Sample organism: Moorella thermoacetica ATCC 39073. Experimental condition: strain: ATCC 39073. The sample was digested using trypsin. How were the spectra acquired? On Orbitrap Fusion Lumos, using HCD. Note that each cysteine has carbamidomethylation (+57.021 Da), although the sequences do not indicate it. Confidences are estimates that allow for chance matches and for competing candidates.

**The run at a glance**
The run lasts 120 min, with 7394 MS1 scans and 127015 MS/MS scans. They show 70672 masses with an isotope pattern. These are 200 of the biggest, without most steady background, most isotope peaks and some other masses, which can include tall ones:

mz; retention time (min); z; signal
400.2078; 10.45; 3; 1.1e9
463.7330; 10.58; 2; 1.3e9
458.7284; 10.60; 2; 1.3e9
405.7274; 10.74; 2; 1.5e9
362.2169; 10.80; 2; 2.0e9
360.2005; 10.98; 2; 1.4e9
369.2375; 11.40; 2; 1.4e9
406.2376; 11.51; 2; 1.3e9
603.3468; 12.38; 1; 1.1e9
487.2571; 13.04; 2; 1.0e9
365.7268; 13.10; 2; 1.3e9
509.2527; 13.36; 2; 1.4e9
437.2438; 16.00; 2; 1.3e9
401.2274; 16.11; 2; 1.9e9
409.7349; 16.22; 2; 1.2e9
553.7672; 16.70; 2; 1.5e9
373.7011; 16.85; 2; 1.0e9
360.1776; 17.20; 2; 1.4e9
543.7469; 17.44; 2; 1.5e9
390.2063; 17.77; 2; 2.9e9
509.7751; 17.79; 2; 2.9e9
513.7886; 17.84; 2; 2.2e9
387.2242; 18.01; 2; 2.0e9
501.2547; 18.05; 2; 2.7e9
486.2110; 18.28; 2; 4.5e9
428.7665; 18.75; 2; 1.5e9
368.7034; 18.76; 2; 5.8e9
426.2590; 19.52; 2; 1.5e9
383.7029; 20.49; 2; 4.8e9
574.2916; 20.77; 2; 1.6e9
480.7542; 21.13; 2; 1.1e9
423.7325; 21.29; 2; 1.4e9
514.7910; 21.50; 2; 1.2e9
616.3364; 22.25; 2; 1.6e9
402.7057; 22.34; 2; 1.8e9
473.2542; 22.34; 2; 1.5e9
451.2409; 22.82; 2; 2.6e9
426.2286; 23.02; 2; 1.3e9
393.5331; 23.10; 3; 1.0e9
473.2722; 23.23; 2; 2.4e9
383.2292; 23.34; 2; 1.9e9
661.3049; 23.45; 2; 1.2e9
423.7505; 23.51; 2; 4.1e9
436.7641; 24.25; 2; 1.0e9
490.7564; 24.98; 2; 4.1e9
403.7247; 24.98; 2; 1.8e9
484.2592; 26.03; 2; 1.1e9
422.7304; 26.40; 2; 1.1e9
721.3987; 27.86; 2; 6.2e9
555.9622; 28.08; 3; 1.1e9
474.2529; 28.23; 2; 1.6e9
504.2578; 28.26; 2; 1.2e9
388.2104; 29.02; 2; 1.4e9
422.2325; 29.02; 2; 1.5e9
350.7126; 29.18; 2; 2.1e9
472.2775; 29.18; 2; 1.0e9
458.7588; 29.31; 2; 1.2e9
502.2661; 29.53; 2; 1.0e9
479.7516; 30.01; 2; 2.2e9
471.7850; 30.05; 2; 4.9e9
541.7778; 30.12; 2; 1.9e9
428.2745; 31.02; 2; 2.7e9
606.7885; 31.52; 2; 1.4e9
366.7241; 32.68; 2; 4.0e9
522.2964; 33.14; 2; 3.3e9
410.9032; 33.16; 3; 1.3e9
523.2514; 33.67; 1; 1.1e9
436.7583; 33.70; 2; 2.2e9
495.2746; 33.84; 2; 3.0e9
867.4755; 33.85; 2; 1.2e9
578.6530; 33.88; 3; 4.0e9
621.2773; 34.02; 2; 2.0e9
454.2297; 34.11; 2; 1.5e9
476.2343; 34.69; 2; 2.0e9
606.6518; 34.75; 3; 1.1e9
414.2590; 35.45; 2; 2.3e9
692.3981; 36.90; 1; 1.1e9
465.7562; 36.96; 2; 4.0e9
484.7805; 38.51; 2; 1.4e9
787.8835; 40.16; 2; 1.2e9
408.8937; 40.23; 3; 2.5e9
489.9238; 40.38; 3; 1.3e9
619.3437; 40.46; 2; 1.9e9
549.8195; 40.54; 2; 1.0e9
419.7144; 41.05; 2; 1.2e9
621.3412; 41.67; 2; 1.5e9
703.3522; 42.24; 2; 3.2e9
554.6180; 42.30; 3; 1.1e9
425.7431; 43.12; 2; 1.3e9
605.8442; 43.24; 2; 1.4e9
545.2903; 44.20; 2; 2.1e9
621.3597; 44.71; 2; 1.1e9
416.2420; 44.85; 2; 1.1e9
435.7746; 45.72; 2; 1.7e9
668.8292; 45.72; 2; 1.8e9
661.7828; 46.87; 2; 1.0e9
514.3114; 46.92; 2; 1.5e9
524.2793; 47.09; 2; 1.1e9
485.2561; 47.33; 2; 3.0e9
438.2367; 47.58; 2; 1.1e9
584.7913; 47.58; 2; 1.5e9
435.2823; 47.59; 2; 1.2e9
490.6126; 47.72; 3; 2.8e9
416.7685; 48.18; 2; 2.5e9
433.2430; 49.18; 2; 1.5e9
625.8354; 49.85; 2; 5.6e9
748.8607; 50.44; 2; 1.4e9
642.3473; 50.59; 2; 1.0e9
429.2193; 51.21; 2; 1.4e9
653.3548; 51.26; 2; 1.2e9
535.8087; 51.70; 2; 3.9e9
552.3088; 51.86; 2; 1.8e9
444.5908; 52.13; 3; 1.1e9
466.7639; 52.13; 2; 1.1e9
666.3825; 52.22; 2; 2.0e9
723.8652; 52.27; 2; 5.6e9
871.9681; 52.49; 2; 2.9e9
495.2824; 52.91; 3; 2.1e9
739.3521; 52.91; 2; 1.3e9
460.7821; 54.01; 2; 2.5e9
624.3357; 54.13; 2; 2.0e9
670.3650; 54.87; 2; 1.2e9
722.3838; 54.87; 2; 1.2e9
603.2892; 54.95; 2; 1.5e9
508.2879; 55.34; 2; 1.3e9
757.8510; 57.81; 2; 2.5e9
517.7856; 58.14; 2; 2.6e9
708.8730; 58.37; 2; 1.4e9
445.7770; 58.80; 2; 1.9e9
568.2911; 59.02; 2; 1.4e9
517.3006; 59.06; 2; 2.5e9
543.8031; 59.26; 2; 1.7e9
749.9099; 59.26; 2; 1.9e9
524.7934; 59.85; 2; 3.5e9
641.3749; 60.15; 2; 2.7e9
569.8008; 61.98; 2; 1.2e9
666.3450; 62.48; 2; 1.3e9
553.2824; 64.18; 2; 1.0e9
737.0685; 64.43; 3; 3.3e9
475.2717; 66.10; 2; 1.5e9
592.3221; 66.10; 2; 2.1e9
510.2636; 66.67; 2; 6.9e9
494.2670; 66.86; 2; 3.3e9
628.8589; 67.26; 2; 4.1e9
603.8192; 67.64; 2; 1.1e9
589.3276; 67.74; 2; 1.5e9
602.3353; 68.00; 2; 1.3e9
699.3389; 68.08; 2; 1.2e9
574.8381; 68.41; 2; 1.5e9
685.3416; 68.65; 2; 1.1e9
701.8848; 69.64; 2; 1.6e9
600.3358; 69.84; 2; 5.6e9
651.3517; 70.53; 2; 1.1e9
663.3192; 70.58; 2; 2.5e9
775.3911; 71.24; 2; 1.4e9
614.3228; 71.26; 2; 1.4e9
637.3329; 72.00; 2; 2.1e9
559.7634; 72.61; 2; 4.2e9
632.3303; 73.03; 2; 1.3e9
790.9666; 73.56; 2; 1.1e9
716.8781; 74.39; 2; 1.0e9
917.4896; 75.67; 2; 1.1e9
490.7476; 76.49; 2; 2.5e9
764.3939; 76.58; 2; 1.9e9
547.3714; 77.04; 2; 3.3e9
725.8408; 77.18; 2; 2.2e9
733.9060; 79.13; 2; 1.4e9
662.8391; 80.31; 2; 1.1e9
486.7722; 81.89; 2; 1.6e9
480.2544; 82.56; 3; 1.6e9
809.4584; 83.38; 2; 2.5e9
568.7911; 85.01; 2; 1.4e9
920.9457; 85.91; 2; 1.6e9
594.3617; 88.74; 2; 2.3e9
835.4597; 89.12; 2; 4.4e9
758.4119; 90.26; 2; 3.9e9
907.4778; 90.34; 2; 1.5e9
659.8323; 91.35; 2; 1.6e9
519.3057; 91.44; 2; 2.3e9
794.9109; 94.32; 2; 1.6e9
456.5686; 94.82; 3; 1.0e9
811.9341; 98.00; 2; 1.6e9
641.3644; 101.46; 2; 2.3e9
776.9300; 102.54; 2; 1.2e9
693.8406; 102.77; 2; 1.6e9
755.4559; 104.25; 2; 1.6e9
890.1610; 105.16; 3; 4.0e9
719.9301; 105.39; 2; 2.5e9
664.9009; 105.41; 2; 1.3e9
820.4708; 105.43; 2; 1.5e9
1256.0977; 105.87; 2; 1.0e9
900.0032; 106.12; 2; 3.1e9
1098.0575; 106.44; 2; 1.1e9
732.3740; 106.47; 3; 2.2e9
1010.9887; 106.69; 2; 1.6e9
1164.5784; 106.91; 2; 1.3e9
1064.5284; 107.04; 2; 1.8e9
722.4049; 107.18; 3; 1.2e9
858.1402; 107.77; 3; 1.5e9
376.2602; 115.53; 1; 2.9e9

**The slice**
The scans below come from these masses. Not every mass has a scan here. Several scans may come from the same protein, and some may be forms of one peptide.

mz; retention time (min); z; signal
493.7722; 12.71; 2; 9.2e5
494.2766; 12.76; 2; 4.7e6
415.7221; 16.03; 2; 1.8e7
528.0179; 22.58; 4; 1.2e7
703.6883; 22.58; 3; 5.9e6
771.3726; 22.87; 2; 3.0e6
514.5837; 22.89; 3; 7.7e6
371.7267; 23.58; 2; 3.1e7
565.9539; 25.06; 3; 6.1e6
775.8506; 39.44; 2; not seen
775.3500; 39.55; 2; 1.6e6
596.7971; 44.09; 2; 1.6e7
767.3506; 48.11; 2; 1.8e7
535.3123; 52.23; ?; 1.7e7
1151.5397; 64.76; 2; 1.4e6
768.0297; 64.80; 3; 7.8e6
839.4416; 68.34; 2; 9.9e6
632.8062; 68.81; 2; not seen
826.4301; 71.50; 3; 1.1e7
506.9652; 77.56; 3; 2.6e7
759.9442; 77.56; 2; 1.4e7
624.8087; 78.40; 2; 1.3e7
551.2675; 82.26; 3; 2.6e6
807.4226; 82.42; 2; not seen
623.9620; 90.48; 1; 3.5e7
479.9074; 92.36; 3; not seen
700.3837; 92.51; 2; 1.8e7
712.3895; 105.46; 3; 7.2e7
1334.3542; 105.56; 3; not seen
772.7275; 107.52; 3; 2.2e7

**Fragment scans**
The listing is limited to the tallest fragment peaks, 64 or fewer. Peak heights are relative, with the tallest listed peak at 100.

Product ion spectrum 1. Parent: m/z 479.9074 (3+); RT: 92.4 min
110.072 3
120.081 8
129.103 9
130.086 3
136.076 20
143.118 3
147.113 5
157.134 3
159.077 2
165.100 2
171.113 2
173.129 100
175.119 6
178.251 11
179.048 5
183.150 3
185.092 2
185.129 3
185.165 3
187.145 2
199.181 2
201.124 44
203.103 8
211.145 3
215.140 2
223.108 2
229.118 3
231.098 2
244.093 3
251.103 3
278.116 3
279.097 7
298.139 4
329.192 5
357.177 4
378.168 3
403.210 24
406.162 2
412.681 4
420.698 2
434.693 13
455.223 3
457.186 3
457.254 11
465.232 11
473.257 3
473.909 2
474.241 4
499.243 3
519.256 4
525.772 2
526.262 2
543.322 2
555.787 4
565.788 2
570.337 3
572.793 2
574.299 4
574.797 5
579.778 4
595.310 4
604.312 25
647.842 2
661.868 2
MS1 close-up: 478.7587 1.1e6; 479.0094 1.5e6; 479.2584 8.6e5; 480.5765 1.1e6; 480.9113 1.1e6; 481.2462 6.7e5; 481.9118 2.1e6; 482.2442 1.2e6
Ions assigned: y1 +R (175.119) | y3 +PG (329.192) | y3++ (165.100) | y5 +GA (457.254) | y6 +L (570.337) | y9++ +LFE(ca) (499.243) | y10++ +L (555.787) | y11++ +P (604.312) | y11+++ (403.210) | b2 +TE (231.098) | y11-H2O++ (595.310) | a2 (203.103) | imm(F) (120.081)
Rank 1: TEPLLFELGAPGR plus a calcium ion in place of two protons (+37.947 Da), site not determined
Probability: 90%

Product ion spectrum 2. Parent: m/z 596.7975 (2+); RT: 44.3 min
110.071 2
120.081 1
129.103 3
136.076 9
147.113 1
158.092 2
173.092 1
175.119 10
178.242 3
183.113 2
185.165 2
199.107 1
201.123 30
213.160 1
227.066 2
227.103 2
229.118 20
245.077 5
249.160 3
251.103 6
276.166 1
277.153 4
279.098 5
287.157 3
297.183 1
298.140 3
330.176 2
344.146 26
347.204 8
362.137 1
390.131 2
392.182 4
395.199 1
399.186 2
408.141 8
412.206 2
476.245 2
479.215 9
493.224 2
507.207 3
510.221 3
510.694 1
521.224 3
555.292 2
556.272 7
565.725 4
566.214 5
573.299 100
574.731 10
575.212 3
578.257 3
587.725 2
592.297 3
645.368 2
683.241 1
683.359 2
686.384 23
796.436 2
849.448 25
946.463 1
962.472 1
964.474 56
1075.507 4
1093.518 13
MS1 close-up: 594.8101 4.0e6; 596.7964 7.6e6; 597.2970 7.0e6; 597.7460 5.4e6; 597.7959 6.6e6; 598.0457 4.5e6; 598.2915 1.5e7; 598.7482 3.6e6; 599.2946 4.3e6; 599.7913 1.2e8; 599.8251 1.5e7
Ions assigned: y1 +R (175.119) | y2 +T (276.166) | y3 +A (347.204) | y4 +E (476.245) | y5 +P (573.299) | y5++ (287.157) | y6 +L (686.384) | y7 +Y (849.448) | y8 +D (964.474) | y9 +E (1093.518) | b2 +VE (229.118) | b3 +D (344.146) | b4 +Y (507.207) | y1-NH3 (158.092) | y3-NH3 (330.176) | y5-H2O (555.292) | y5-NH3 (556.272) | y8-H2O (946.463) | y9-H2O (1075.507) | a2 (201.123) | a4 (479.215) | internal-AT (173.092) | internal-PE-CO (199.107) | internal-ED-H2O (227.066) | internal-PE (227.103) | internal-ED (245.077) | internal-YL-CO (249.160) | internal-DY-CO (251.103) | internal-YL (277.153) | internal-DY (279.098) | internal-PEA (298.140) | internal-EDY-H2O (390.131) | internal-DYL (392.182) | internal-PEAT (399.186) | internal-EDY (408.141) | internal-EDYL (521.224) | imm(Y) (136.076)
Rank 1: VEDYLPEATR
Probability: 99%

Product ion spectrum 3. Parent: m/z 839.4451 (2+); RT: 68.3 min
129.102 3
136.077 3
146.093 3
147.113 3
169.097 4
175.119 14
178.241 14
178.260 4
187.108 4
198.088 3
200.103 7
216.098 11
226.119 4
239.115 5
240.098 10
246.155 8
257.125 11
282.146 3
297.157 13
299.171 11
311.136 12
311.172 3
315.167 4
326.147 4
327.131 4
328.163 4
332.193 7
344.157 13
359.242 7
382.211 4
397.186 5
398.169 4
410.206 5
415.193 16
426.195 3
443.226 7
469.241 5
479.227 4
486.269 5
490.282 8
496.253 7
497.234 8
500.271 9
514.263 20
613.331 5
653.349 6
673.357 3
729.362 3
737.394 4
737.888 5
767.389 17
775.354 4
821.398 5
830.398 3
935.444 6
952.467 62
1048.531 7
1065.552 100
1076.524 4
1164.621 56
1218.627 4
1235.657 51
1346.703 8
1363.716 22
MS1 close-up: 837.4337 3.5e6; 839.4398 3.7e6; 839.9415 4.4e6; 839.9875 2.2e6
Ions assigned: y1 +R (175.119) | y2 +A (246.155) | y3 +L (359.242) | y4 +M (490.282) | y5 +Y (653.349) | y6 +N (767.389) | y8 +NA (952.467) | y9 +L (1065.552) | y10 +V (1164.621) | y11 +A (1235.657) | y12 +Q (1363.716) | b2 +VS (187.108) | b3 +Q (315.167) | b4 +Q (443.226) | b5 +A (514.263) | b6 +V (613.331) | y7-NH3 (821.398) | y8-NH3 (935.444) | y9-NH3 (1048.531) | y11-NH3 (1218.627) | b2-H2O (169.097) | b3-H2O (297.157) | b4-NH3 (426.195) | b5-H2O (496.253) | b5-NH3 (497.234) | a5 (486.269) | internal-SQ-H2O (198.088) | internal-QA (200.103) | internal-SQ (216.098) | internal-QQ (257.125) | internal-QAV (299.171) | internal-SQQ-H2O (326.147) | internal-QQA (328.163) | internal-SQQ (344.157) | internal-SQQA (415.193) | imm(Y) (136.077)
Rank 1: VSQQAVLNANYMLAR
Probability: 99%

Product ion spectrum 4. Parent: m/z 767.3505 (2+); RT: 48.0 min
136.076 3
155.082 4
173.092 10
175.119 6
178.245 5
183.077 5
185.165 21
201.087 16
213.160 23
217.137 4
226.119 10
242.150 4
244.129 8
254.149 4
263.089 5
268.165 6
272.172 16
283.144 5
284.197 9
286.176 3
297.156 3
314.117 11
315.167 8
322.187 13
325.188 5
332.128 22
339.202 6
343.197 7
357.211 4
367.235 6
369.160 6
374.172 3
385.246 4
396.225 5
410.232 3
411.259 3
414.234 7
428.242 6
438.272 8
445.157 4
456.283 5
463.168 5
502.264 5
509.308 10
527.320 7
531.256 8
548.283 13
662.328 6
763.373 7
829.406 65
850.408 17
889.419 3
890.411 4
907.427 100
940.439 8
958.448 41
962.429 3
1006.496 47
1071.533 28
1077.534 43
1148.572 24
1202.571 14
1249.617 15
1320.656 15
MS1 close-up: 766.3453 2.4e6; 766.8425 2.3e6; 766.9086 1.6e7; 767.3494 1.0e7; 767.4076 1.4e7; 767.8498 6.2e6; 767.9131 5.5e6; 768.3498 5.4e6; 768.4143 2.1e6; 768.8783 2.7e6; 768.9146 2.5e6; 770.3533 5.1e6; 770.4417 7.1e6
Ions assigned: y1 +R (175.119) | y2 +P (272.172) | y4 +TE (502.264) | y7 +PTE (829.406) | y8 +E (958.448) | y9 +I (1071.533) | y10 +M (1202.571) | b2 +EA (201.087) | b3 +M (332.128) | b4 +M (463.168) | y8-H2O (940.439) | b2-H2O (183.077) | b3-H2O (314.117) | b4-H2O (445.157) | a2 (173.092) | internal-MIE (374.172)
Rank 1: EAMMIEPTETEPR
Probability: 99%

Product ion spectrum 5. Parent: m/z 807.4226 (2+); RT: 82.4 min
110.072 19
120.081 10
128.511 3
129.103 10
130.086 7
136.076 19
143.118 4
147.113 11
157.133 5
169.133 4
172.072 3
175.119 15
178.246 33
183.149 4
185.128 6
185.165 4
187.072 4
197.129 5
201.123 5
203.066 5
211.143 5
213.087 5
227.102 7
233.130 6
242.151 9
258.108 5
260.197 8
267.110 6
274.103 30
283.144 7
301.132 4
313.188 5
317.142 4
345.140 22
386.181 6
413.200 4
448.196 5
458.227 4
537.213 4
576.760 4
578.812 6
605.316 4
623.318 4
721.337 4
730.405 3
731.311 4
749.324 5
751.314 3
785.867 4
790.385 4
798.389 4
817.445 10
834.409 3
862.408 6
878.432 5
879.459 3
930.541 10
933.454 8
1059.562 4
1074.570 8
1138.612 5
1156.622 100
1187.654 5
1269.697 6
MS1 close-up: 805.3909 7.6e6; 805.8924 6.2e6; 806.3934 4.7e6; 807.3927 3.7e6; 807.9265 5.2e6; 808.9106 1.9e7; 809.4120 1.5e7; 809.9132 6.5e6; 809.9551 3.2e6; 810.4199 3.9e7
Ions assigned: y1 +R (175.119) | y6 (730.405) | y7 +S (817.445) | y8 +L (930.541) | y9 +E (1059.562) | y10 +P (1156.622) | y10++ (578.812) | y11 +L (1269.697) | b2 +SD (203.066) | b3 +A (274.103) | b4 +A (345.140) | b5 +L (458.227) | y10-H2O (1138.612) | internal-AL-CO (157.133) | internal-LP-CO (183.149) | internal-AL (185.128) | internal-DA (187.072) | internal-LS (201.123) | internal-LP (211.143) | internal-PE (227.102) | internal-DAA (258.108)
Rank 1: SDAALPELSEVEVVR
Probability: 99%

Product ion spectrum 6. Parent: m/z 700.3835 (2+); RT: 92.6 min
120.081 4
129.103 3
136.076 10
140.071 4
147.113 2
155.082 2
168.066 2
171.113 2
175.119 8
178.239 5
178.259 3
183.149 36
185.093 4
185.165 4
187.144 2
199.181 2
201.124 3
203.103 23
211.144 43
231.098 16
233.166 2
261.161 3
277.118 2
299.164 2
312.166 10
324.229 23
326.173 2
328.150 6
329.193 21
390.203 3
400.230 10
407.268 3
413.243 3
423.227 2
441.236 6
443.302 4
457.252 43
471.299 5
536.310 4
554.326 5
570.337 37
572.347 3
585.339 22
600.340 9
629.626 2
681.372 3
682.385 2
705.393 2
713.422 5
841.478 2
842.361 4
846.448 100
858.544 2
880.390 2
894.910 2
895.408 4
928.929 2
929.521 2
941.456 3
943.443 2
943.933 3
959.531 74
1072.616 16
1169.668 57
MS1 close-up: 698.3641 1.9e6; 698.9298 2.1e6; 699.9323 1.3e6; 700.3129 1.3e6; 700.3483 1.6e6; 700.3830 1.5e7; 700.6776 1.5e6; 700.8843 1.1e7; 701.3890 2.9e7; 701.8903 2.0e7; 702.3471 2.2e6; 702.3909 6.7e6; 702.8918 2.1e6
Compared with scan 1, the neutral mass is about 37.95 Da lighter. Shared peaks include scan 1's b2, y1, y3, y5 and y6. Moved by the same mass, divided by the ion's charge: scan 1's y11++ to 585.339.
Ions assigned: y1 +R (175.119) | y3 +PG (329.193) | y4 +A (400.230) | y5 +G (457.252) | y6 +L (570.337) | y8 +FE (846.448) | y9 +L (959.531) | y10 +L (1072.616) | y11 +P (1169.668) | y11++ (585.339) | b2 +TE (231.098) | b3 +P (328.150) | b4 +L (441.236) | y3-NH3 (312.166) | y7-H2O (681.372) | b4-H2O (423.227) | b5-H2O (536.310) | a2 (203.103) | internal-PG (155.082) | internal-LG (171.113) | internal-PL-CO (183.149) | internal-PL (211.144) | internal-LF-CO (233.166) | internal-LF (261.161) | internal-FE (277.118) | internal-PLL (324.229) | internal-LFE (390.203) | internal-PLLF (471.299) | internal-PLLFE (600.340) | internal-PLLFEL (713.422) | imm(F) (120.081)
Rank 1: TEPLLFELGAPGR
Probability: 99%

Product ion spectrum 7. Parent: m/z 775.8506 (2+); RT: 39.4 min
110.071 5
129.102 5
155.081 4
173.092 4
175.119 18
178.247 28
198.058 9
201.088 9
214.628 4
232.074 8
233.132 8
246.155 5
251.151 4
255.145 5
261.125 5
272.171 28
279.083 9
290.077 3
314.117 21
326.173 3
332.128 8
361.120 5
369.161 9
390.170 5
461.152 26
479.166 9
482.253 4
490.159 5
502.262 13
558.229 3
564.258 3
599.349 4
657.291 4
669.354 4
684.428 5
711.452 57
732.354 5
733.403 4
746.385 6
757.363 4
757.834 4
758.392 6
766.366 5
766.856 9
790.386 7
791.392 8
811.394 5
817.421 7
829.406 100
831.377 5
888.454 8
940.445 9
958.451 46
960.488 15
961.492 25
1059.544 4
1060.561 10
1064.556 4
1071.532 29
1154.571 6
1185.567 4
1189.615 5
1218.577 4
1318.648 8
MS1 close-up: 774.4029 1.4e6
Ions assigned: y1 +R (175.119) | y2 +P (272.171) | y4 +TE (502.262) | y6 +TE (732.354) | y7 +P (829.406) | y8 +E (958.451) | y9 +I (1071.532) | y10 +M(ox) (1218.577) | b2 +EA (201.088) | b3 +M (332.128) | b4 +M(ox) (479.166) | y2-NH3 (255.145) | y7-H2O (811.394) | y8-H2O (940.445) | y10-CH4SO (1154.571) | b3-H2O (314.117) | b4-H2O (461.152) | b6-CH4SO (657.291) | a2 (173.092) | internal-M(ox)I-CO (233.132) | internal-M(ox)I (261.125) | internal-MM(ox) (279.083) | internal-M(ox)IE (390.170)
Rank 1: EAMM(ox)IEPTETEPR selected as M+1
Probability: 99%

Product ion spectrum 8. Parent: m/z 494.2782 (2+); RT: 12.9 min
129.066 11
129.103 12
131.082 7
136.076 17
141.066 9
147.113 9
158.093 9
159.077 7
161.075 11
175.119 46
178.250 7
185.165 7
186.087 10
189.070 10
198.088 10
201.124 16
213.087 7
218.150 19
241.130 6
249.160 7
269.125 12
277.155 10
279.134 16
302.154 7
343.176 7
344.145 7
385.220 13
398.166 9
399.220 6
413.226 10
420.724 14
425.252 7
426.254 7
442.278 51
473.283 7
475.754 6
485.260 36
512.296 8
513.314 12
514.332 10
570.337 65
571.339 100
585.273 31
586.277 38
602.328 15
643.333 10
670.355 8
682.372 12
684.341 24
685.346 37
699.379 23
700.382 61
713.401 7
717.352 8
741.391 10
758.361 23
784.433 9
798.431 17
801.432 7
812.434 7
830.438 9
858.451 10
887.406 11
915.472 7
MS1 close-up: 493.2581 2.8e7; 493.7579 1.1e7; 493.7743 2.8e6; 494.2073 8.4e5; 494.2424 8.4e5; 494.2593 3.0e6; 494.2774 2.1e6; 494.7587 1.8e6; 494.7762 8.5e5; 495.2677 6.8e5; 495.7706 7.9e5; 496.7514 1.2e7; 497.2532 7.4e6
Ions assigned: y1 +R (175.119) | y5 (473.283) | y6 +E (602.328) | y7 +D (717.352) | y8 +L (830.438) | b3 +RLD (385.220) | b6 +EVG (670.355) | b7 +A (741.391) | b8 +A (812.434) | y1-NH3 (158.093) | a8 (784.433) | prec-NH3++ (485.260)
Rank 1: RLDEVGAAR selected as M+1
Probability: 90%

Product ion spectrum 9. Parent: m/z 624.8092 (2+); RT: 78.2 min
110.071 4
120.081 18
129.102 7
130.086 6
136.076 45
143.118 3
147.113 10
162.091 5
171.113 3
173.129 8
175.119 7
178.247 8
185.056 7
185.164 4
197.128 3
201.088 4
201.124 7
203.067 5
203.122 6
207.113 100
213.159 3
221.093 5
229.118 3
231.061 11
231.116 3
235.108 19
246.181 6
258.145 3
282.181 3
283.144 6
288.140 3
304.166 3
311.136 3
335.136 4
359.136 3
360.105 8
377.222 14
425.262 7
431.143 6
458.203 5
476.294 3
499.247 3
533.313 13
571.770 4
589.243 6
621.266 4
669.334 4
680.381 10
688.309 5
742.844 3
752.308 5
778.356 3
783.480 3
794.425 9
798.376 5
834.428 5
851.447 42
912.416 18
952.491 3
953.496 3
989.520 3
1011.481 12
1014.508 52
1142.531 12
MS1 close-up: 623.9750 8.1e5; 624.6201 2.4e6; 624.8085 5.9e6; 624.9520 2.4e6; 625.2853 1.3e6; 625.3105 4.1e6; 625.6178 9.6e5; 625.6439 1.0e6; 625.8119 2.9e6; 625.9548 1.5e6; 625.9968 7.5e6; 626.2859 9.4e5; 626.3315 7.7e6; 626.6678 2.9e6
Ions assigned: y1 +K (147.113) | y2 +V (246.181) | y3 +M (377.222) | y4 +V (476.294) | y5 +G (533.313) | y6 +F (680.381) | y7 +N (794.425) | y8 +G (851.447) | y9 +Y (1014.508) | b2 +SF (235.108) | y1-H2O (129.102) | y1-NH3 (130.086) | y9-NH3++ (499.247) | a2 (207.113) | internal-VM-CO (203.122) | internal-YG (221.093) | internal-VM (231.116) | internal-GVM (288.140) | internal-FGV (304.166) | internal-YGN (335.136) | imm(F) (120.081) | imm(Y) (136.076)
Rank 1: SFYGNFGVMVK
Probability: 99%
Probable second peptide in the scan: DDEAVSIMVNEEDHLR, charge 3, m/z 624.62; its peaks: y1 (175.119) | b2 (231.061) | b3 (360.105) | y3 (425.262) | b4 (431.143) | y5 (669.334) | y6 (798.376) | y7 (912.416) | y8 (1011.481) | y9 (1142.531)

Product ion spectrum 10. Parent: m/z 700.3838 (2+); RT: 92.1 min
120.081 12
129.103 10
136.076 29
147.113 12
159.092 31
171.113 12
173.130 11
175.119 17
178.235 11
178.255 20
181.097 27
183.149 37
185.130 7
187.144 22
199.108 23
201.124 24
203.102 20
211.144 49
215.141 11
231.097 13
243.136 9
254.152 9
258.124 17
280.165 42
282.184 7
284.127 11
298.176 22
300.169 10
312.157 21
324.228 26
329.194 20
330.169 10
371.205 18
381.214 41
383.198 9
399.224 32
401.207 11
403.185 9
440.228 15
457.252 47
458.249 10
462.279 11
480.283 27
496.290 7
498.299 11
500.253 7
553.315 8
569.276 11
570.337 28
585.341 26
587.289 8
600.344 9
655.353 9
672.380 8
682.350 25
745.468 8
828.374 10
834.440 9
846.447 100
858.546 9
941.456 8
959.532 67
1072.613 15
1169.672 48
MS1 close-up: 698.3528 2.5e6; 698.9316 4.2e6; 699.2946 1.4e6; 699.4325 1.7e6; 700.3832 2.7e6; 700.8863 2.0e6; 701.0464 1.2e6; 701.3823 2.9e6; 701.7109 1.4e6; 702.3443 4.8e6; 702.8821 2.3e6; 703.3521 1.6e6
The same precursor as scan 6. Shared peaks include that scan's y3, y5, y6, y8, y9, y10, y11 and y11++.
Ions assigned: y1 +R (175.119) | y3 +PG (329.194) | y5 +GA (457.252) | y6 +L (570.337) | y8 +FE (846.447) | y9 +L (959.532) | y10 +L (1072.613) | y11 +P (1169.672) | y11++ (585.341) | b2 +TE (231.097) | y5-NH3 (440.228) | y6-NH3 (553.315) | y7-NH3 (682.350) | a2 (203.102) | internal-PLL (324.228) | internal-PLLFE (600.344) | imm(F) (120.081)
Rank 1: TEPLLFELGAPGR
Probability: 99%

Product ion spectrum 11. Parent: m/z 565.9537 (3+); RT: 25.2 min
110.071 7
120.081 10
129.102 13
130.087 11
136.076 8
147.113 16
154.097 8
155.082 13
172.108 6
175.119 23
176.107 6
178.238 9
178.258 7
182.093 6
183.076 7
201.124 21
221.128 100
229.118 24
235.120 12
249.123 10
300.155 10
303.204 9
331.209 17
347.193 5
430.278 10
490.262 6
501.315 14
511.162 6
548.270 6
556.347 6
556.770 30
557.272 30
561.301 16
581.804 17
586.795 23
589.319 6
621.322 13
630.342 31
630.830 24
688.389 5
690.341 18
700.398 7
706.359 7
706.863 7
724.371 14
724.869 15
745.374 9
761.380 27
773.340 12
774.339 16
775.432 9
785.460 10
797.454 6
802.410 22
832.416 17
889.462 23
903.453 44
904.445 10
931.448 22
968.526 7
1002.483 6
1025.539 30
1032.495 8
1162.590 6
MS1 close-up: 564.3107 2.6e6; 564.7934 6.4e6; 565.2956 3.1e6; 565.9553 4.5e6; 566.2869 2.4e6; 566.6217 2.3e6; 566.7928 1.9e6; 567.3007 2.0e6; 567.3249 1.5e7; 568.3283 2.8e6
Ions assigned: y1 +K (147.113) | y3 +GV (303.204) | y6 +GPV (556.347) | y8 +GS (700.398) | y9 +P (797.454) | y12 +GGG (968.526) | y13 +G (1025.539) | y14 +H (1162.590) | y14++ (581.804) | y17++ +STP (724.371) | b2 +TF (249.123) | y1-H2O (129.102) | y1-NH3 (130.087) | y15-H2O++ (621.322) | a2 (221.128) | imm(H) (110.071) | imm(F) (120.081) | y17++ M+1 (724.869)
Rank 1: TFSTPHGGGGPGSGPVGVK
Probability: 99%
Probable second peptide in the scan: VEAAAEASLDR, charge 2, m/z 566.29; its peaks: y1 (175.119) | b2 (229.118) | b3 (300.155) | y4 (490.262) | y5 (561.301) | y6 (690.341) | y7 (761.380) | y8 (832.416) | y9 (903.453) | y10 (1032.495)

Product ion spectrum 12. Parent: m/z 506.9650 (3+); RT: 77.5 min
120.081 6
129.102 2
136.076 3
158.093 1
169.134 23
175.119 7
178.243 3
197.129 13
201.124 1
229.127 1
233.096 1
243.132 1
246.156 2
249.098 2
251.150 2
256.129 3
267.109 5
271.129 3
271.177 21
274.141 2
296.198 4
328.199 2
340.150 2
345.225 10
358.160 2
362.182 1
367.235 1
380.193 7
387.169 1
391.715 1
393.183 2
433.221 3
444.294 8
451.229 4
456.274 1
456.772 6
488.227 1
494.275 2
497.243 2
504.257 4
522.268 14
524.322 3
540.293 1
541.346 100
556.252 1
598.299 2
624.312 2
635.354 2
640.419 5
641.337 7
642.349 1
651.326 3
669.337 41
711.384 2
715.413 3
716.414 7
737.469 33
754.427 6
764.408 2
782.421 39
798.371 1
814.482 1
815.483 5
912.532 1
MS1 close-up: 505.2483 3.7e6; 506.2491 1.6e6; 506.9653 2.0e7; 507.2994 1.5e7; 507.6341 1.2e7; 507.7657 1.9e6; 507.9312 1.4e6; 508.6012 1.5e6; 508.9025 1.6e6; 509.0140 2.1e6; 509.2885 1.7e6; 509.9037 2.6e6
Ions assigned: y1 +R (175.119) | y2 +A (246.156) | y3 +V (345.225) | y4 +V (444.294) | y5 +P (541.346) | y5++ (271.177) | y6 +V (640.419) | y7 +P (737.469) | b2 +EH (267.109) | b3 +L (380.193) | b4 +A (451.229) | b5 +A (522.268) | b6 +F (669.337) | b7 +L (782.421) | b7++ (391.715) | y1-NH3 (158.093) | y2-NH3 (229.127) | y3-NH3 (328.199) | y5-NH3 (524.322) | b2-H2O (249.098) | b3-H2O (362.182) | b4-H2O (433.221) | b5-H2O (504.257) | b6-H2O (651.326) | b7-H2O (764.408) | a5 (494.275) | a7 (754.427) | internal-PV-CO (169.134) | internal-PV (197.129) | internal-HL (251.150) | internal-VPV (296.198) | internal-PVVA (367.235) | imm(F) (120.081)
Rank 1: EHLAAFLPVPVVAR
Probability: 99%

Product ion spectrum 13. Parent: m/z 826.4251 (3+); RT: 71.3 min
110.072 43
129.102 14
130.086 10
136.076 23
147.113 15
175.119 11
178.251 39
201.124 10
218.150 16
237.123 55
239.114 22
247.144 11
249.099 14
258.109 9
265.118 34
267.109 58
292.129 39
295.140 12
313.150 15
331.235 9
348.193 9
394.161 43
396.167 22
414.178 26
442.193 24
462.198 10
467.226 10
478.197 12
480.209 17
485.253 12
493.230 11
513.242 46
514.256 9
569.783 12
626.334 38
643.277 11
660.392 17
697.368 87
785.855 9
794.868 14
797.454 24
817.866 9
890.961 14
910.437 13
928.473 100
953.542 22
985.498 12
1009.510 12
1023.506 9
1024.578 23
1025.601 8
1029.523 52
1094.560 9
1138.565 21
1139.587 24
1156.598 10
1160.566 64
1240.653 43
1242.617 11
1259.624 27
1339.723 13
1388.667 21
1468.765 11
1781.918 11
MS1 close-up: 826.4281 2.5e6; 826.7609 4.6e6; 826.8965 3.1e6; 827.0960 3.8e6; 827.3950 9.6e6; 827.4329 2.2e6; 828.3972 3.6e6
Ions assigned: y1 +K (147.113) | y2 +A (218.150) | y3 +I (331.235) | y6 +TLD (660.392) | y7 +H (797.454) | y9 +GV (953.542) | y10 +A (1024.578) | y12 +TD (1240.653) | y13 +V (1339.723) | y14 +E (1468.765) | y17++ +PSQ (890.961) | b2 +HE (267.109) | b3 +F (414.178) | b4 +V (513.242) | b5 +I (626.334) | b6 +A (697.368) | b9 +PSQ (1009.510) | b10++ +E (569.783) | y1-H2O (129.102) | y1-NH3 (130.086) | y2-NH3 (201.124) | b2-H2O (249.099) | b3-H2O (396.167) | a2 (239.114) | a4 (485.253) | internal-FV (247.144) | internal-QE (258.109) | internal-PSQ-H2O (295.140) | internal-PSQ (313.150) | internal-PSQE (442.193) | internal-HTLD (467.226) | imm(H) (110.072)
Rank 1: HEFVIAPSQEVTDAGVHTLDIAK
Probability: 99%
Probable second peptide in the scan: TYEVMTPEEVGLER, charge 2, m/z 826.90; its peaks: y1 (175.119) | b2 (265.118) | b3 (394.161) | b4 (493.230) | y8 (928.473) | y9 (1029.523) | y10 (1160.566) | y11 (1259.624) | y12 (1388.667)

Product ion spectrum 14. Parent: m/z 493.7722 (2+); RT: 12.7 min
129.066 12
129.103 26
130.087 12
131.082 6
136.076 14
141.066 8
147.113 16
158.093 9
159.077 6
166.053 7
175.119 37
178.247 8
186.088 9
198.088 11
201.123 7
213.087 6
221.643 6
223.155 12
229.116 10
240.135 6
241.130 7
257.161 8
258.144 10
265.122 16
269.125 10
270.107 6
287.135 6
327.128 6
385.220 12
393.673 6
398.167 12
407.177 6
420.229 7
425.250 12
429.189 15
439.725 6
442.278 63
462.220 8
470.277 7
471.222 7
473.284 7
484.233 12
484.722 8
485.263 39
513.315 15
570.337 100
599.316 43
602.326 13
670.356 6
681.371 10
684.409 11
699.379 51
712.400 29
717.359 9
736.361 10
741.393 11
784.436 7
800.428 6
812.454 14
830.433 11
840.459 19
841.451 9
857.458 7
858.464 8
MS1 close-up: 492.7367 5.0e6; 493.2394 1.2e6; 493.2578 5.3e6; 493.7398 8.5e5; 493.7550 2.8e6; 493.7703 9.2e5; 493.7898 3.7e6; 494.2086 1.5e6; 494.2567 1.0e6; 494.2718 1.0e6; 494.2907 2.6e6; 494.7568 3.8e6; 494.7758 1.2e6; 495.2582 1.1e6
Ions assigned: y1 +R (175.119) | y5 (473.284) | y6 +E (602.326) | y7 +D (717.359) | y8 +L (830.433) | b3 +RLD (385.220) | b6 +EVG (670.356) | b7 +A (741.393) | y1-NH3 (158.093) | prec-NH3++ (485.263)
Rank 1: RLDEVGAAR
Probability: 99%
Probable second peptide in the scan: AGGTEGAPAVR, charge 2, m/z 493.26; its peaks: b2 (129.066) | b3 (186.088) | b4 (287.135) | y4 (442.278) | y5 (513.315) | y6 (570.337) | y7 (699.379) | y8 (800.428)

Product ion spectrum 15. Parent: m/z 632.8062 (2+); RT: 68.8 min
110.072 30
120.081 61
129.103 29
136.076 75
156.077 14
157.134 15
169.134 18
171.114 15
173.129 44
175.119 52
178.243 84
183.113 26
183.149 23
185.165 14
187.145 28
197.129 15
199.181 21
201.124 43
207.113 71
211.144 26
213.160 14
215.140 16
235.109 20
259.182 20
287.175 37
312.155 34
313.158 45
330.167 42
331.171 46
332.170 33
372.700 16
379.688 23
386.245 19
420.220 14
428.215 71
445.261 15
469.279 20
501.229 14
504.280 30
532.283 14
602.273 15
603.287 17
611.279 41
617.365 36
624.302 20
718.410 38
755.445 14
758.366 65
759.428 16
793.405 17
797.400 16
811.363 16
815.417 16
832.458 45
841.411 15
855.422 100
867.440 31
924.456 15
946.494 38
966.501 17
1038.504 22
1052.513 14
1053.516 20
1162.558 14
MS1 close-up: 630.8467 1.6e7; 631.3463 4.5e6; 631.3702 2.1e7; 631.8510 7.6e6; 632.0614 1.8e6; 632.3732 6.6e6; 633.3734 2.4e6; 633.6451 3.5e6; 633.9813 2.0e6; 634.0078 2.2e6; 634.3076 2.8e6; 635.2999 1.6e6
Ions assigned: y8 (867.440) | b2 +SF (235.109) | y1-H2O (129.103) | y5-NH3 (532.283) | y7-NH3 (793.405) | y9-CH4SO (966.501) | a2 (207.113) | prec-NH3++ (624.302) | imm(F) (120.081) | imm(Y) (136.076)
Rank 1: SFYGNFGVM(ox)VK
Probability: 60%
Lower-ranked matches: something else - 40%
Probable second peptide in the scan: DGFNNTLDITR, charge 2, m/z 633.31; its peaks: y1 (175.119) | y4 (504.280) | y5 (617.365) | y6 (718.410) | y7 (832.458) | y8 (946.494)

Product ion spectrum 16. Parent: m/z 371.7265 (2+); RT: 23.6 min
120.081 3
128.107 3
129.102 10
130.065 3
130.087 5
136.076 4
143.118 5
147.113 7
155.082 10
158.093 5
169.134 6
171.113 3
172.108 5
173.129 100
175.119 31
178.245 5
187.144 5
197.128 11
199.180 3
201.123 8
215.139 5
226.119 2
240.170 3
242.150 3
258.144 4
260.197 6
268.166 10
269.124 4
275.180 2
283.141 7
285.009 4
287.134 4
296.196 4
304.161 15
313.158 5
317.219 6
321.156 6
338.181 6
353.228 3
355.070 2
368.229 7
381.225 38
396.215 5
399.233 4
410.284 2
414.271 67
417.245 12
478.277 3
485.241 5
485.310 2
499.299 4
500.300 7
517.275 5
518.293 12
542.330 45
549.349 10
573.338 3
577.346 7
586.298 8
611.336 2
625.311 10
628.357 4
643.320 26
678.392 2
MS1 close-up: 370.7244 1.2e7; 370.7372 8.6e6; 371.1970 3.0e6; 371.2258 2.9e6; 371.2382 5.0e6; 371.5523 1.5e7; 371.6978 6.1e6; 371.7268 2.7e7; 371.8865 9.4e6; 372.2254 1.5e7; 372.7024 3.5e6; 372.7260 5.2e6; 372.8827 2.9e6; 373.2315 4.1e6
Ions assigned: y1 +K (147.113) | y2 +L (260.197) | y3 +G (317.219) | y4 +P (414.271) | y5 +A (485.310) | y6 +G (542.330) | b2 +SL (201.123) | b3 +G (258.144) | y1-H2O (129.102) | y1-NH3 (130.087) | a2 (173.129) | internal-GAP (226.119) | internal-LGA (242.150) | internal-PGL (268.166) | internal-GAPG (283.141)
Rank 1: SLGAPGLK
Probability: 99%

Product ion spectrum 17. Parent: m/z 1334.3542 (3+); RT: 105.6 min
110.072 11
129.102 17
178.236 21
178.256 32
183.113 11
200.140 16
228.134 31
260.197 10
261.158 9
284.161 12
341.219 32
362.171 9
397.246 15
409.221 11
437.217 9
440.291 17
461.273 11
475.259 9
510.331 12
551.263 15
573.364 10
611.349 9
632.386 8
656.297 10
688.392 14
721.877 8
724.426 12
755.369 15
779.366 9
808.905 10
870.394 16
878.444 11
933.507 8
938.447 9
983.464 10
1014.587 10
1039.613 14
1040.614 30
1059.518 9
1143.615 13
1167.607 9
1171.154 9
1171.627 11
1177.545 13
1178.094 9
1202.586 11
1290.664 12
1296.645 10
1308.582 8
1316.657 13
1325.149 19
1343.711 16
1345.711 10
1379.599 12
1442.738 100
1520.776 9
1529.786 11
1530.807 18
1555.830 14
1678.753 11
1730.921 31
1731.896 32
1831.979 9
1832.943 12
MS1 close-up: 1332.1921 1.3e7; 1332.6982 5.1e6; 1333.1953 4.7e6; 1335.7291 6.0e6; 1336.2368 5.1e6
Ions assigned: y2 +LK (260.197) | y5 +LEA (573.364) | y6 +D (688.392) | y10 (1014.587) | y11 +E (1143.615) | y13 +SD (1345.711) | y14 +P (1442.738) | y14++ (721.877) | y15 +I (1555.830) | b2 +QV (228.134) | b3 +L (341.219) | b4 +V (440.291) | b13 (1316.657) | b17++ (808.905) | b20++ +MAG (938.447) | b22++ +LE (1059.518) | y1-H2O (129.102) | b12-NH3 (1202.586) | a2 (200.140) | imm(H) (110.072)
Rank 1: QVLVPDSAHGTNPASAAMAGLEVVQIPSDEGGLVDLEALK selected as M+2
Probability: 90%

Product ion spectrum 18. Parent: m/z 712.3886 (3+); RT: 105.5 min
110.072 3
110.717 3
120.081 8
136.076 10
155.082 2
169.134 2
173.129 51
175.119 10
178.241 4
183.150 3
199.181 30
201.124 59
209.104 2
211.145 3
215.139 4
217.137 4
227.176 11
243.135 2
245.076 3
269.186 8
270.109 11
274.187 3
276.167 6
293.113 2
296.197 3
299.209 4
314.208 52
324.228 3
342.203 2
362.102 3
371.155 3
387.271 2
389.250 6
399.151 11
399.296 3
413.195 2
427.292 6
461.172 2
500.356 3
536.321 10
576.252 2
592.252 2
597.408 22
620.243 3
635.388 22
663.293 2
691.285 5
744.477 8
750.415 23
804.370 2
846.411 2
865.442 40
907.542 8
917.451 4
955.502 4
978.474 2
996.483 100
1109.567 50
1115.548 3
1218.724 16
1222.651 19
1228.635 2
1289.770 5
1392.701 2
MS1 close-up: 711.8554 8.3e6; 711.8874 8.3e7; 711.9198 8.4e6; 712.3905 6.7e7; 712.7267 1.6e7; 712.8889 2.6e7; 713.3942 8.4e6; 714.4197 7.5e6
Ions assigned: y1 +R (175.119) | y2 +V (274.187) | y3 +I (387.271) | y4 +L (500.356) | y5 +P (597.408) | y5++ (299.209) | y6 +F (744.477) | y7 +Y (907.542) | y10 +PTI (1218.724) | y11 +A (1289.770) | b2 +LL (227.176) | b3 +D (342.203) | b7 (846.411) | b8 +A (917.451) | b10 +PT (1115.548) | b11 +I (1228.635) | a2 (199.181) | a3 (314.208) | internal-PL-CO (183.150) | internal-HA (209.104) | internal-PL (211.145) | internal-TI (215.139) | internal-PLI (324.228) | internal-GFHA (413.195) | imm(H) (110.072) | imm(F) (120.081) | imm(Y) (136.076)
Rank 1: LLDYGFHAPTIYFPLIVR
Probability: 90%

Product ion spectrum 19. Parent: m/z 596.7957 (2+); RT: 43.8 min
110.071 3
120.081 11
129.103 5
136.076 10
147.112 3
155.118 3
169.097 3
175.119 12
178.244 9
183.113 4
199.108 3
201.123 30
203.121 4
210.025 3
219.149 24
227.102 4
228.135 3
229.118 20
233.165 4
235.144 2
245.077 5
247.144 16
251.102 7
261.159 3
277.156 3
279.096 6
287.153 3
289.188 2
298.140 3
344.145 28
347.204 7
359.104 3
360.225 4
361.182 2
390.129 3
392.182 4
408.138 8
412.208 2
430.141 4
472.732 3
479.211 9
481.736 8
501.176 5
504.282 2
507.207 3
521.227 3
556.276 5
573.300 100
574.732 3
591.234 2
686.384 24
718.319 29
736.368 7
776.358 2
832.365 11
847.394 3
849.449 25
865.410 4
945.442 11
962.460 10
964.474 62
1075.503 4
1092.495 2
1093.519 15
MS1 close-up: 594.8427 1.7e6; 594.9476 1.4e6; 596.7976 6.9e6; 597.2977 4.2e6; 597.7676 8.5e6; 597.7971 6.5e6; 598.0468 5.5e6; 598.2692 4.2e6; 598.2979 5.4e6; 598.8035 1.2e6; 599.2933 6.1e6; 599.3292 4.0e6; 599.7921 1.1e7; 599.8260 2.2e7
Same precursor as scan 2 and at about the same time. Recurring here: scan 2's y1, y3, y5, y5++, y6, y7, y8 and y9.
Ions assigned: y1 +R (175.119) | y3 +AT (347.204) | y5 +PE (573.300) | y5++ (287.153) | y6 +L (686.384) | y7 +Y (849.449) | y8 +D (964.474) | y9 +E (1093.519) | b2 +VE (229.118) | b3 +D (344.145) | b4 +Y (507.207) | y5-NH3 (556.276) | y9-H2O (1075.503) | a2 (201.123) | a4 (479.211) | internal-PE-CO (199.108) | internal-PE (227.102) | internal-ED (245.077) | internal-DY-CO (251.102) | internal-YL (277.156) | internal-DY (279.096) | internal-PEA (298.140) | internal-EDY-H2O (390.129) | internal-DYL (392.182) | internal-EDY (408.138) | internal-EDYL (521.227) | imm(Y) (136.076)
Rank 1: VEDYLPEATR
Probability: 99%

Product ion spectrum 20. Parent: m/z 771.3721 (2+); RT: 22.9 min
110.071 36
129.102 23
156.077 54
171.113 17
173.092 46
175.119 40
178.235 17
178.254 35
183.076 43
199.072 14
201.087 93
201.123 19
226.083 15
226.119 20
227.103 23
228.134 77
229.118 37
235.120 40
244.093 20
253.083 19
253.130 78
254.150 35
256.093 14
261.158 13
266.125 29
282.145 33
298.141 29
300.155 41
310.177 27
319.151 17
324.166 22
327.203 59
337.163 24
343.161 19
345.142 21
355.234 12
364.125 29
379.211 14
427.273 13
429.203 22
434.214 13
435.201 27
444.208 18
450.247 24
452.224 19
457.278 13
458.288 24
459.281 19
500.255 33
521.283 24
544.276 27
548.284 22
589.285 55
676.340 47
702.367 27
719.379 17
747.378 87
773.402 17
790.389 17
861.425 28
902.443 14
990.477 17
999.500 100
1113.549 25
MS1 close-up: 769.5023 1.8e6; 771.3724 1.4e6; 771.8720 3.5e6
Ions assigned: y1 +H (156.077) | y2 +P (253.130) | y3 +A (324.166) | y4 +Q (452.224) | y5 +H (589.285) | y6 +L (702.367) | y7 +A (773.402) | y8 +E (902.443) | y9 +P (999.500) | y9++ (500.255) | y10 +N (1113.549) | b2 +EA (201.087) | b3 +V (300.155) | b4 +E (429.203) | y2-H2O (235.120) | y4-H2O (434.214) | y4-NH3 (435.201) | b2-H2O (183.076) | b3-H2O (282.145) | a2 (173.092) | internal-AV (171.113) | internal-VE-CO (201.123) | internal-EN-H2O (226.083) | internal-PE (227.103) | internal-VE (229.118) | internal-EN (244.093) | internal-HQ (266.125) | internal-PEA (298.141) | internal-HQA (337.163) | internal-VEN (343.161) | internal-LHQ (379.211) | internal-ALHQ (450.247) | internal-PEALH (548.284) | internal-PEALHQ (676.340) | imm(H) (110.071)
Rank 1: EAVENPEALHQAPH
Probability: 99%

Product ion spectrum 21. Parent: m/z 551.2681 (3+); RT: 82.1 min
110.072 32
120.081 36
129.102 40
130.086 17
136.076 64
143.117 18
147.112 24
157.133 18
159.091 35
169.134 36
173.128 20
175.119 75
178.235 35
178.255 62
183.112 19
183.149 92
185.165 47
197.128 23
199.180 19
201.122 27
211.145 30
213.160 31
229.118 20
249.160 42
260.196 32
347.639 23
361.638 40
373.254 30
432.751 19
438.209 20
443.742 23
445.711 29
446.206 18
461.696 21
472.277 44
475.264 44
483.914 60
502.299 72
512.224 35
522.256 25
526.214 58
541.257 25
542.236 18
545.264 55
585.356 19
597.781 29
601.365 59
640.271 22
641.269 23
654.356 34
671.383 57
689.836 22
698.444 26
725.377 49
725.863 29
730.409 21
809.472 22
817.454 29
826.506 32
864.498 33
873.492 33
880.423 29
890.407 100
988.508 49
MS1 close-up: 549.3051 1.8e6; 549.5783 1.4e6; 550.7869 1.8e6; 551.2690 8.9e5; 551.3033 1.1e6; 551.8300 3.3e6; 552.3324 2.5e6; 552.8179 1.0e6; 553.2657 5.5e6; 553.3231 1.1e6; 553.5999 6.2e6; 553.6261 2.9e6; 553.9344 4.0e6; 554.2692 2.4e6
Relative to scan 5, this peptide measures about 37.95 Da heavier. Shared peaks include scan 5's y1, y6 and y7. Moved by the same mass, divided by the ion's charge: that scan's y10++ to 597.781.
Ions assigned: y1 +R (175.119) | y3 +VV (373.254) | y4 +E (502.299) | y5 +V (601.365) | y6 +E (730.409) | y7 +S (817.454) | y10++ +PE(ca)L (597.781) | y12++ +AL (689.836) | y13++ +A (725.377) | y13+++ (483.914) | y14+++ +D (522.256) | prec-H2O+++ (545.264)
Rank 1: SDAALPELSEVEVVR with a calcium ion in place of two protons (+37.947 Da) (unlocalised)
Probability: 90%

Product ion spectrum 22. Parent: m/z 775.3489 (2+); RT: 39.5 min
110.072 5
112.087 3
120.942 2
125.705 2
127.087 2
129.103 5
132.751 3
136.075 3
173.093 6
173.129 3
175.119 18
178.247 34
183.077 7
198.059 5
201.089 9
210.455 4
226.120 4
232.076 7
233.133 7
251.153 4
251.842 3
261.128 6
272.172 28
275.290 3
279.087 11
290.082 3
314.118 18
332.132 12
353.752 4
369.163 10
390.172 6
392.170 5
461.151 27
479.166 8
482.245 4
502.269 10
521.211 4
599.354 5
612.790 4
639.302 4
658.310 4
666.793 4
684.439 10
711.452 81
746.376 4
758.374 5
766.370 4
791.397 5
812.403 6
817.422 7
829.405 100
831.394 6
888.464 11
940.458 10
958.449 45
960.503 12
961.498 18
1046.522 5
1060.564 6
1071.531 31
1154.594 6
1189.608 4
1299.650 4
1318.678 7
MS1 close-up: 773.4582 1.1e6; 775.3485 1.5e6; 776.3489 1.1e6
Against scan 4, the neutral mass is about 16.00 Da heavier. Recurring here: scan 4's b2, b3, y1, y2, y4, y7, y8 and y9. Shifted by that mass: scan 4's b4 to 479.166.
Ions assigned: y1 +R (175.119) | y2 +P (272.172) | y4 +TE (502.269) | y7 +PTE (829.405) | y8 +E (958.449) | y9 +I (1071.531) | b2 +EA (201.089) | b3 +M (332.132) | b4 +M(ox) (479.166) | y11-NH3++ (666.793) | b2-H2O (183.077) | b3-H2O (314.118) | b4-H2O (461.151) | a2 (173.093) | internal-M(ox)I-CO (233.133) | internal-M(ox)I (261.128) | internal-M(ox)IE (390.172) | internal-MM(ox)I (392.170) | internal-MM(ox)IE (521.211) | imm(R-NH3) (112.087)
Rank 1: EAMM(ox)IEPTETEPR
Probability: 99%

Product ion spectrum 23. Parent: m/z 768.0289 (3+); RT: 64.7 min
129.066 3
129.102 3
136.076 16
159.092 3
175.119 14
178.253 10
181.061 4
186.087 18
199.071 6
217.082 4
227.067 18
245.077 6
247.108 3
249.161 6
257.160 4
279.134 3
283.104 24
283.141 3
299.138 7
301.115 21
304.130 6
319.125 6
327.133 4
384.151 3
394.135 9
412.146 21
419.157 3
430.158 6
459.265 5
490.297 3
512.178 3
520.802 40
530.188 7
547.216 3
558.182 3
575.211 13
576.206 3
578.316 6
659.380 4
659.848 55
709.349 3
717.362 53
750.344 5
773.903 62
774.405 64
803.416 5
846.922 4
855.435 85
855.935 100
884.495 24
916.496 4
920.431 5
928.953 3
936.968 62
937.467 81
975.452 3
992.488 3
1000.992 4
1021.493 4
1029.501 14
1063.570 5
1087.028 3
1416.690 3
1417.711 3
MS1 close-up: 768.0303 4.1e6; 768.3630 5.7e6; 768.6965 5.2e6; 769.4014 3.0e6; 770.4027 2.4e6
Ions assigned: y1 +R (175.119) | y4 +GQV (459.265) | y6 +SI (659.380) | y8 +PQ (884.495) | y9++ +R (520.802) | y10++ +D (578.316) | y11++ +Y (659.848) | y12++ +D (717.362) | y13++ +L (773.903) | y14++ +Y (855.435) | y15++ +Y (936.968) | y16++ +Q (1000.992) | y17++ +G (1029.501) | y18++ +D (1087.028) | b2 +ED (245.077) | b4 +GQ (430.158) | y2-NH3 (257.160) | y12-NH3 (1416.690) | y14-NH3++ (846.922) | y16-NH3++ (992.488) | b2-H2O (227.067) | b4-H2O (412.146) | b5-H2O (575.211) | a2 (217.082) | internal-GQ (186.087) | internal-YY-CO (299.138) | internal-DGQ (301.115) | internal-YY (327.133) | imm(Y) (136.076) | y13++ M+1 (774.405) | y14++ M+1 (855.935) | y15++ M+1 (937.467)
Rank 1: EDGQYYLDYDRPQSIGQVR
Probability: 99%

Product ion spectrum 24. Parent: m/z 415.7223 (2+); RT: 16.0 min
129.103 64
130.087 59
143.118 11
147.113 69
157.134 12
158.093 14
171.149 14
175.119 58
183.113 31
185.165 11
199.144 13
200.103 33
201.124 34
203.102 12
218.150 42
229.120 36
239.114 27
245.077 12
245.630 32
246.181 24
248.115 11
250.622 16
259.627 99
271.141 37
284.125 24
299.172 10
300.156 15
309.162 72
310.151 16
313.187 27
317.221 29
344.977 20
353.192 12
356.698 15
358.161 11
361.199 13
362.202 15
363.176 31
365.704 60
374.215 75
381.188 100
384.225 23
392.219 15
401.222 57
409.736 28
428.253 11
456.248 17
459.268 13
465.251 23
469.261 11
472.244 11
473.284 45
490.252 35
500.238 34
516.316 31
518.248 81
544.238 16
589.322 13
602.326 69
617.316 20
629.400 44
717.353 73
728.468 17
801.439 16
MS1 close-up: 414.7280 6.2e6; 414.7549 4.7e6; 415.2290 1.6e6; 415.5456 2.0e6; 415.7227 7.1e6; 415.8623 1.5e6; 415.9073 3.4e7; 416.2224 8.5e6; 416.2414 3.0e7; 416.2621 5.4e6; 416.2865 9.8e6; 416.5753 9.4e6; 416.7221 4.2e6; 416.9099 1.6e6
Relative to scan 14, the neutral mass is about 156.10 Da lighter. The peaks in common include that scan's y1, y5, y6 and y7. Shifted by that mass: that scan's b3 to 229.120 (b2 here).
Ions assigned: y1 +R (175.119) | y4 +GAA (374.215) | y5 +V (473.284) | y6 +E (602.326) | y7 +D (717.353) | b2 +LD (229.120) | b3 +E (358.161) | y1-NH3 (158.093) | a2 (201.124) | internal-GAA (200.103) | internal-VGAA (299.172)
Rank 1: LDEVGAAR
Probability: 99%
Probable second peptide in the scan: HTAAHVLAQAVK, charge 3, m/z 415.91; its peaks: y1 (147.113) | b2 (239.114) | y2 (246.181) | b3 (310.151) | y3 (317.221) | b4 (381.188) | y5 (516.316) | b5 (518.248) | b6 (617.316) | y6 (629.400) | y7 (728.468) | b8 (801.439)

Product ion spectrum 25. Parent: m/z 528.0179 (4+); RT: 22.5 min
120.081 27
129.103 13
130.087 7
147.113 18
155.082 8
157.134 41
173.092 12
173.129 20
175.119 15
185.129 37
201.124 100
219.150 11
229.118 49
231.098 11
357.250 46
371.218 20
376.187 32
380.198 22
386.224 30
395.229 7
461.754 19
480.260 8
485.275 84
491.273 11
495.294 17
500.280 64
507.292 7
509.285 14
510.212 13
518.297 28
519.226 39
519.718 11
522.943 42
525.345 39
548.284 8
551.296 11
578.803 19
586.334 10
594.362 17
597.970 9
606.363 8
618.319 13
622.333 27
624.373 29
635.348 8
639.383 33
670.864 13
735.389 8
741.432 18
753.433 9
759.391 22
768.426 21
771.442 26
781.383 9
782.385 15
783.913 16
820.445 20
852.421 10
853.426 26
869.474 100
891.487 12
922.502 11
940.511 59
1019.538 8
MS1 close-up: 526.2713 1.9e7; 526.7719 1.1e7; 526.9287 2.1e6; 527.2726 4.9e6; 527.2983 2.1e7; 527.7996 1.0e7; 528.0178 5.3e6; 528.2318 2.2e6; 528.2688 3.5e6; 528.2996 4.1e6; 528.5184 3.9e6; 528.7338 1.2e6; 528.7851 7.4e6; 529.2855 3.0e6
Against scan 20, this peptide measures about 567.31 Da heavier. Shifted by that mass, divided by the ion's charge: scan 20's y2 to 820.445 (y7 here), y3 to 891.487 (y8 here), y4 to 1019.538 (y9 here), y9++ to 783.913 (y14++ here).
Ions assigned: y1 +R (175.119) | y5 (586.334) | y7 +PH (820.445) | y8 +A (891.487) | y9 +Q (1019.538) | y10++ +H (578.803) | y11++ +L (635.348) | y12++ +A (670.864) | y13++ +E (735.389) | y14++ +P (783.913) | y14+++ (522.943) | a2 (173.092)
Rank 1: EAVENPEALHQAPHNTPVR
Probability: 90%

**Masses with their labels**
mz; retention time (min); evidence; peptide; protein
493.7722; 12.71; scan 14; RLDEVGAAR; gcvPB
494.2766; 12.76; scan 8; RLDEVGAAR selected as M+1; gcvPB
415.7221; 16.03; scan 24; LDEVGAAR; gcvPB
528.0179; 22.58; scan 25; EAVENPEALHQAPHNTPVR; gcvPB
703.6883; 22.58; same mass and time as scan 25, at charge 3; EAVENPEALHQAPHNTPVR; gcvPB
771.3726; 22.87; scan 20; EAVENPEALHQAPH; gcvPB
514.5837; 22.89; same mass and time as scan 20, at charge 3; EAVENPEALHQAPH; gcvPB
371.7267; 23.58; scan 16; SLGAPGLK; gcvPB
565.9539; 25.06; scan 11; TFSTPHGGGGPGSGPVGVK; gcvPB
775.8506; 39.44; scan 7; EAMM(ox)IEPTETEPR selected as M+1; gcvPB
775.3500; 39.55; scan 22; EAMM(ox)IEPTETEPR; gcvPB
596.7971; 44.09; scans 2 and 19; VEDYLPEATR; gcvPB
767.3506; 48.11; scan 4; EAMMIEPTETEPR; gcvPB
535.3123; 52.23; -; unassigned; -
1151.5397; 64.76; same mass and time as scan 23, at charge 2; EDGQYYLDYDRPQSIGQVR; gcvPB
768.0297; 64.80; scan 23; EDGQYYLDYDRPQSIGQVR; gcvPB
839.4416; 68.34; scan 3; VSQQAVLNANYMLAR; gcvPB
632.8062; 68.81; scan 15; SFYGNFGVM(ox)VK (uncertain); gcvPB, if the peptide is right
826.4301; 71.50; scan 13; HEFVIAPSQEVTDAGVHTLDIAK; gcvPB
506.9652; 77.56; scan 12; EHLAAFLPVPVVAR; gcvPB
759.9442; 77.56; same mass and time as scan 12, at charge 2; EHLAAFLPVPVVAR; gcvPB
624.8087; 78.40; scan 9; SFYGNFGVMVK; gcvPB
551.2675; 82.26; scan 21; SDAALPELSEVEVVR, carrying a calcium ion in place of two protons (+37.947 Da) at an undetermined site; gcvPB
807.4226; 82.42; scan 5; SDAALPELSEVEVVR; gcvPB
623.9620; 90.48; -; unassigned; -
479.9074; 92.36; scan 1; TEPLLFELGAPGR plus a calcium ion in place of two protons (+37.947 Da), site not determined; gcvPB
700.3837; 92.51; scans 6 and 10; TEPLLFELGAPGR; gcvPB
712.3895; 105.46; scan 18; LLDYGFHAPTIYFPLIVR; gcvPB
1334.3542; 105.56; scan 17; QVLVPDSAHGTNPASAAMAGLEVVQIPSDEGGLVDLEALK selected as M+2; gcvPB
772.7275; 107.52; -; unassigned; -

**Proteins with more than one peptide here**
- Scans 1, 2, 3, 4, 5, 6, 7, 8, 9, 10, 11, 12, 13, 14, 16, 17, 18, 19, 20, 21, 22, 23, 24 and 25: 17 peptides of Probable glycine dehydrogenase (decarboxylating) subunit 2 (gcvPB, Q2RH49). These scans cover residues 3-15, 29-38, 41-55, 162-201, 271-303, 305-334, 341-348, 350-364, 379-401, 403-433 and 449-476 of its 485 residues. Scan 15 may belong here too.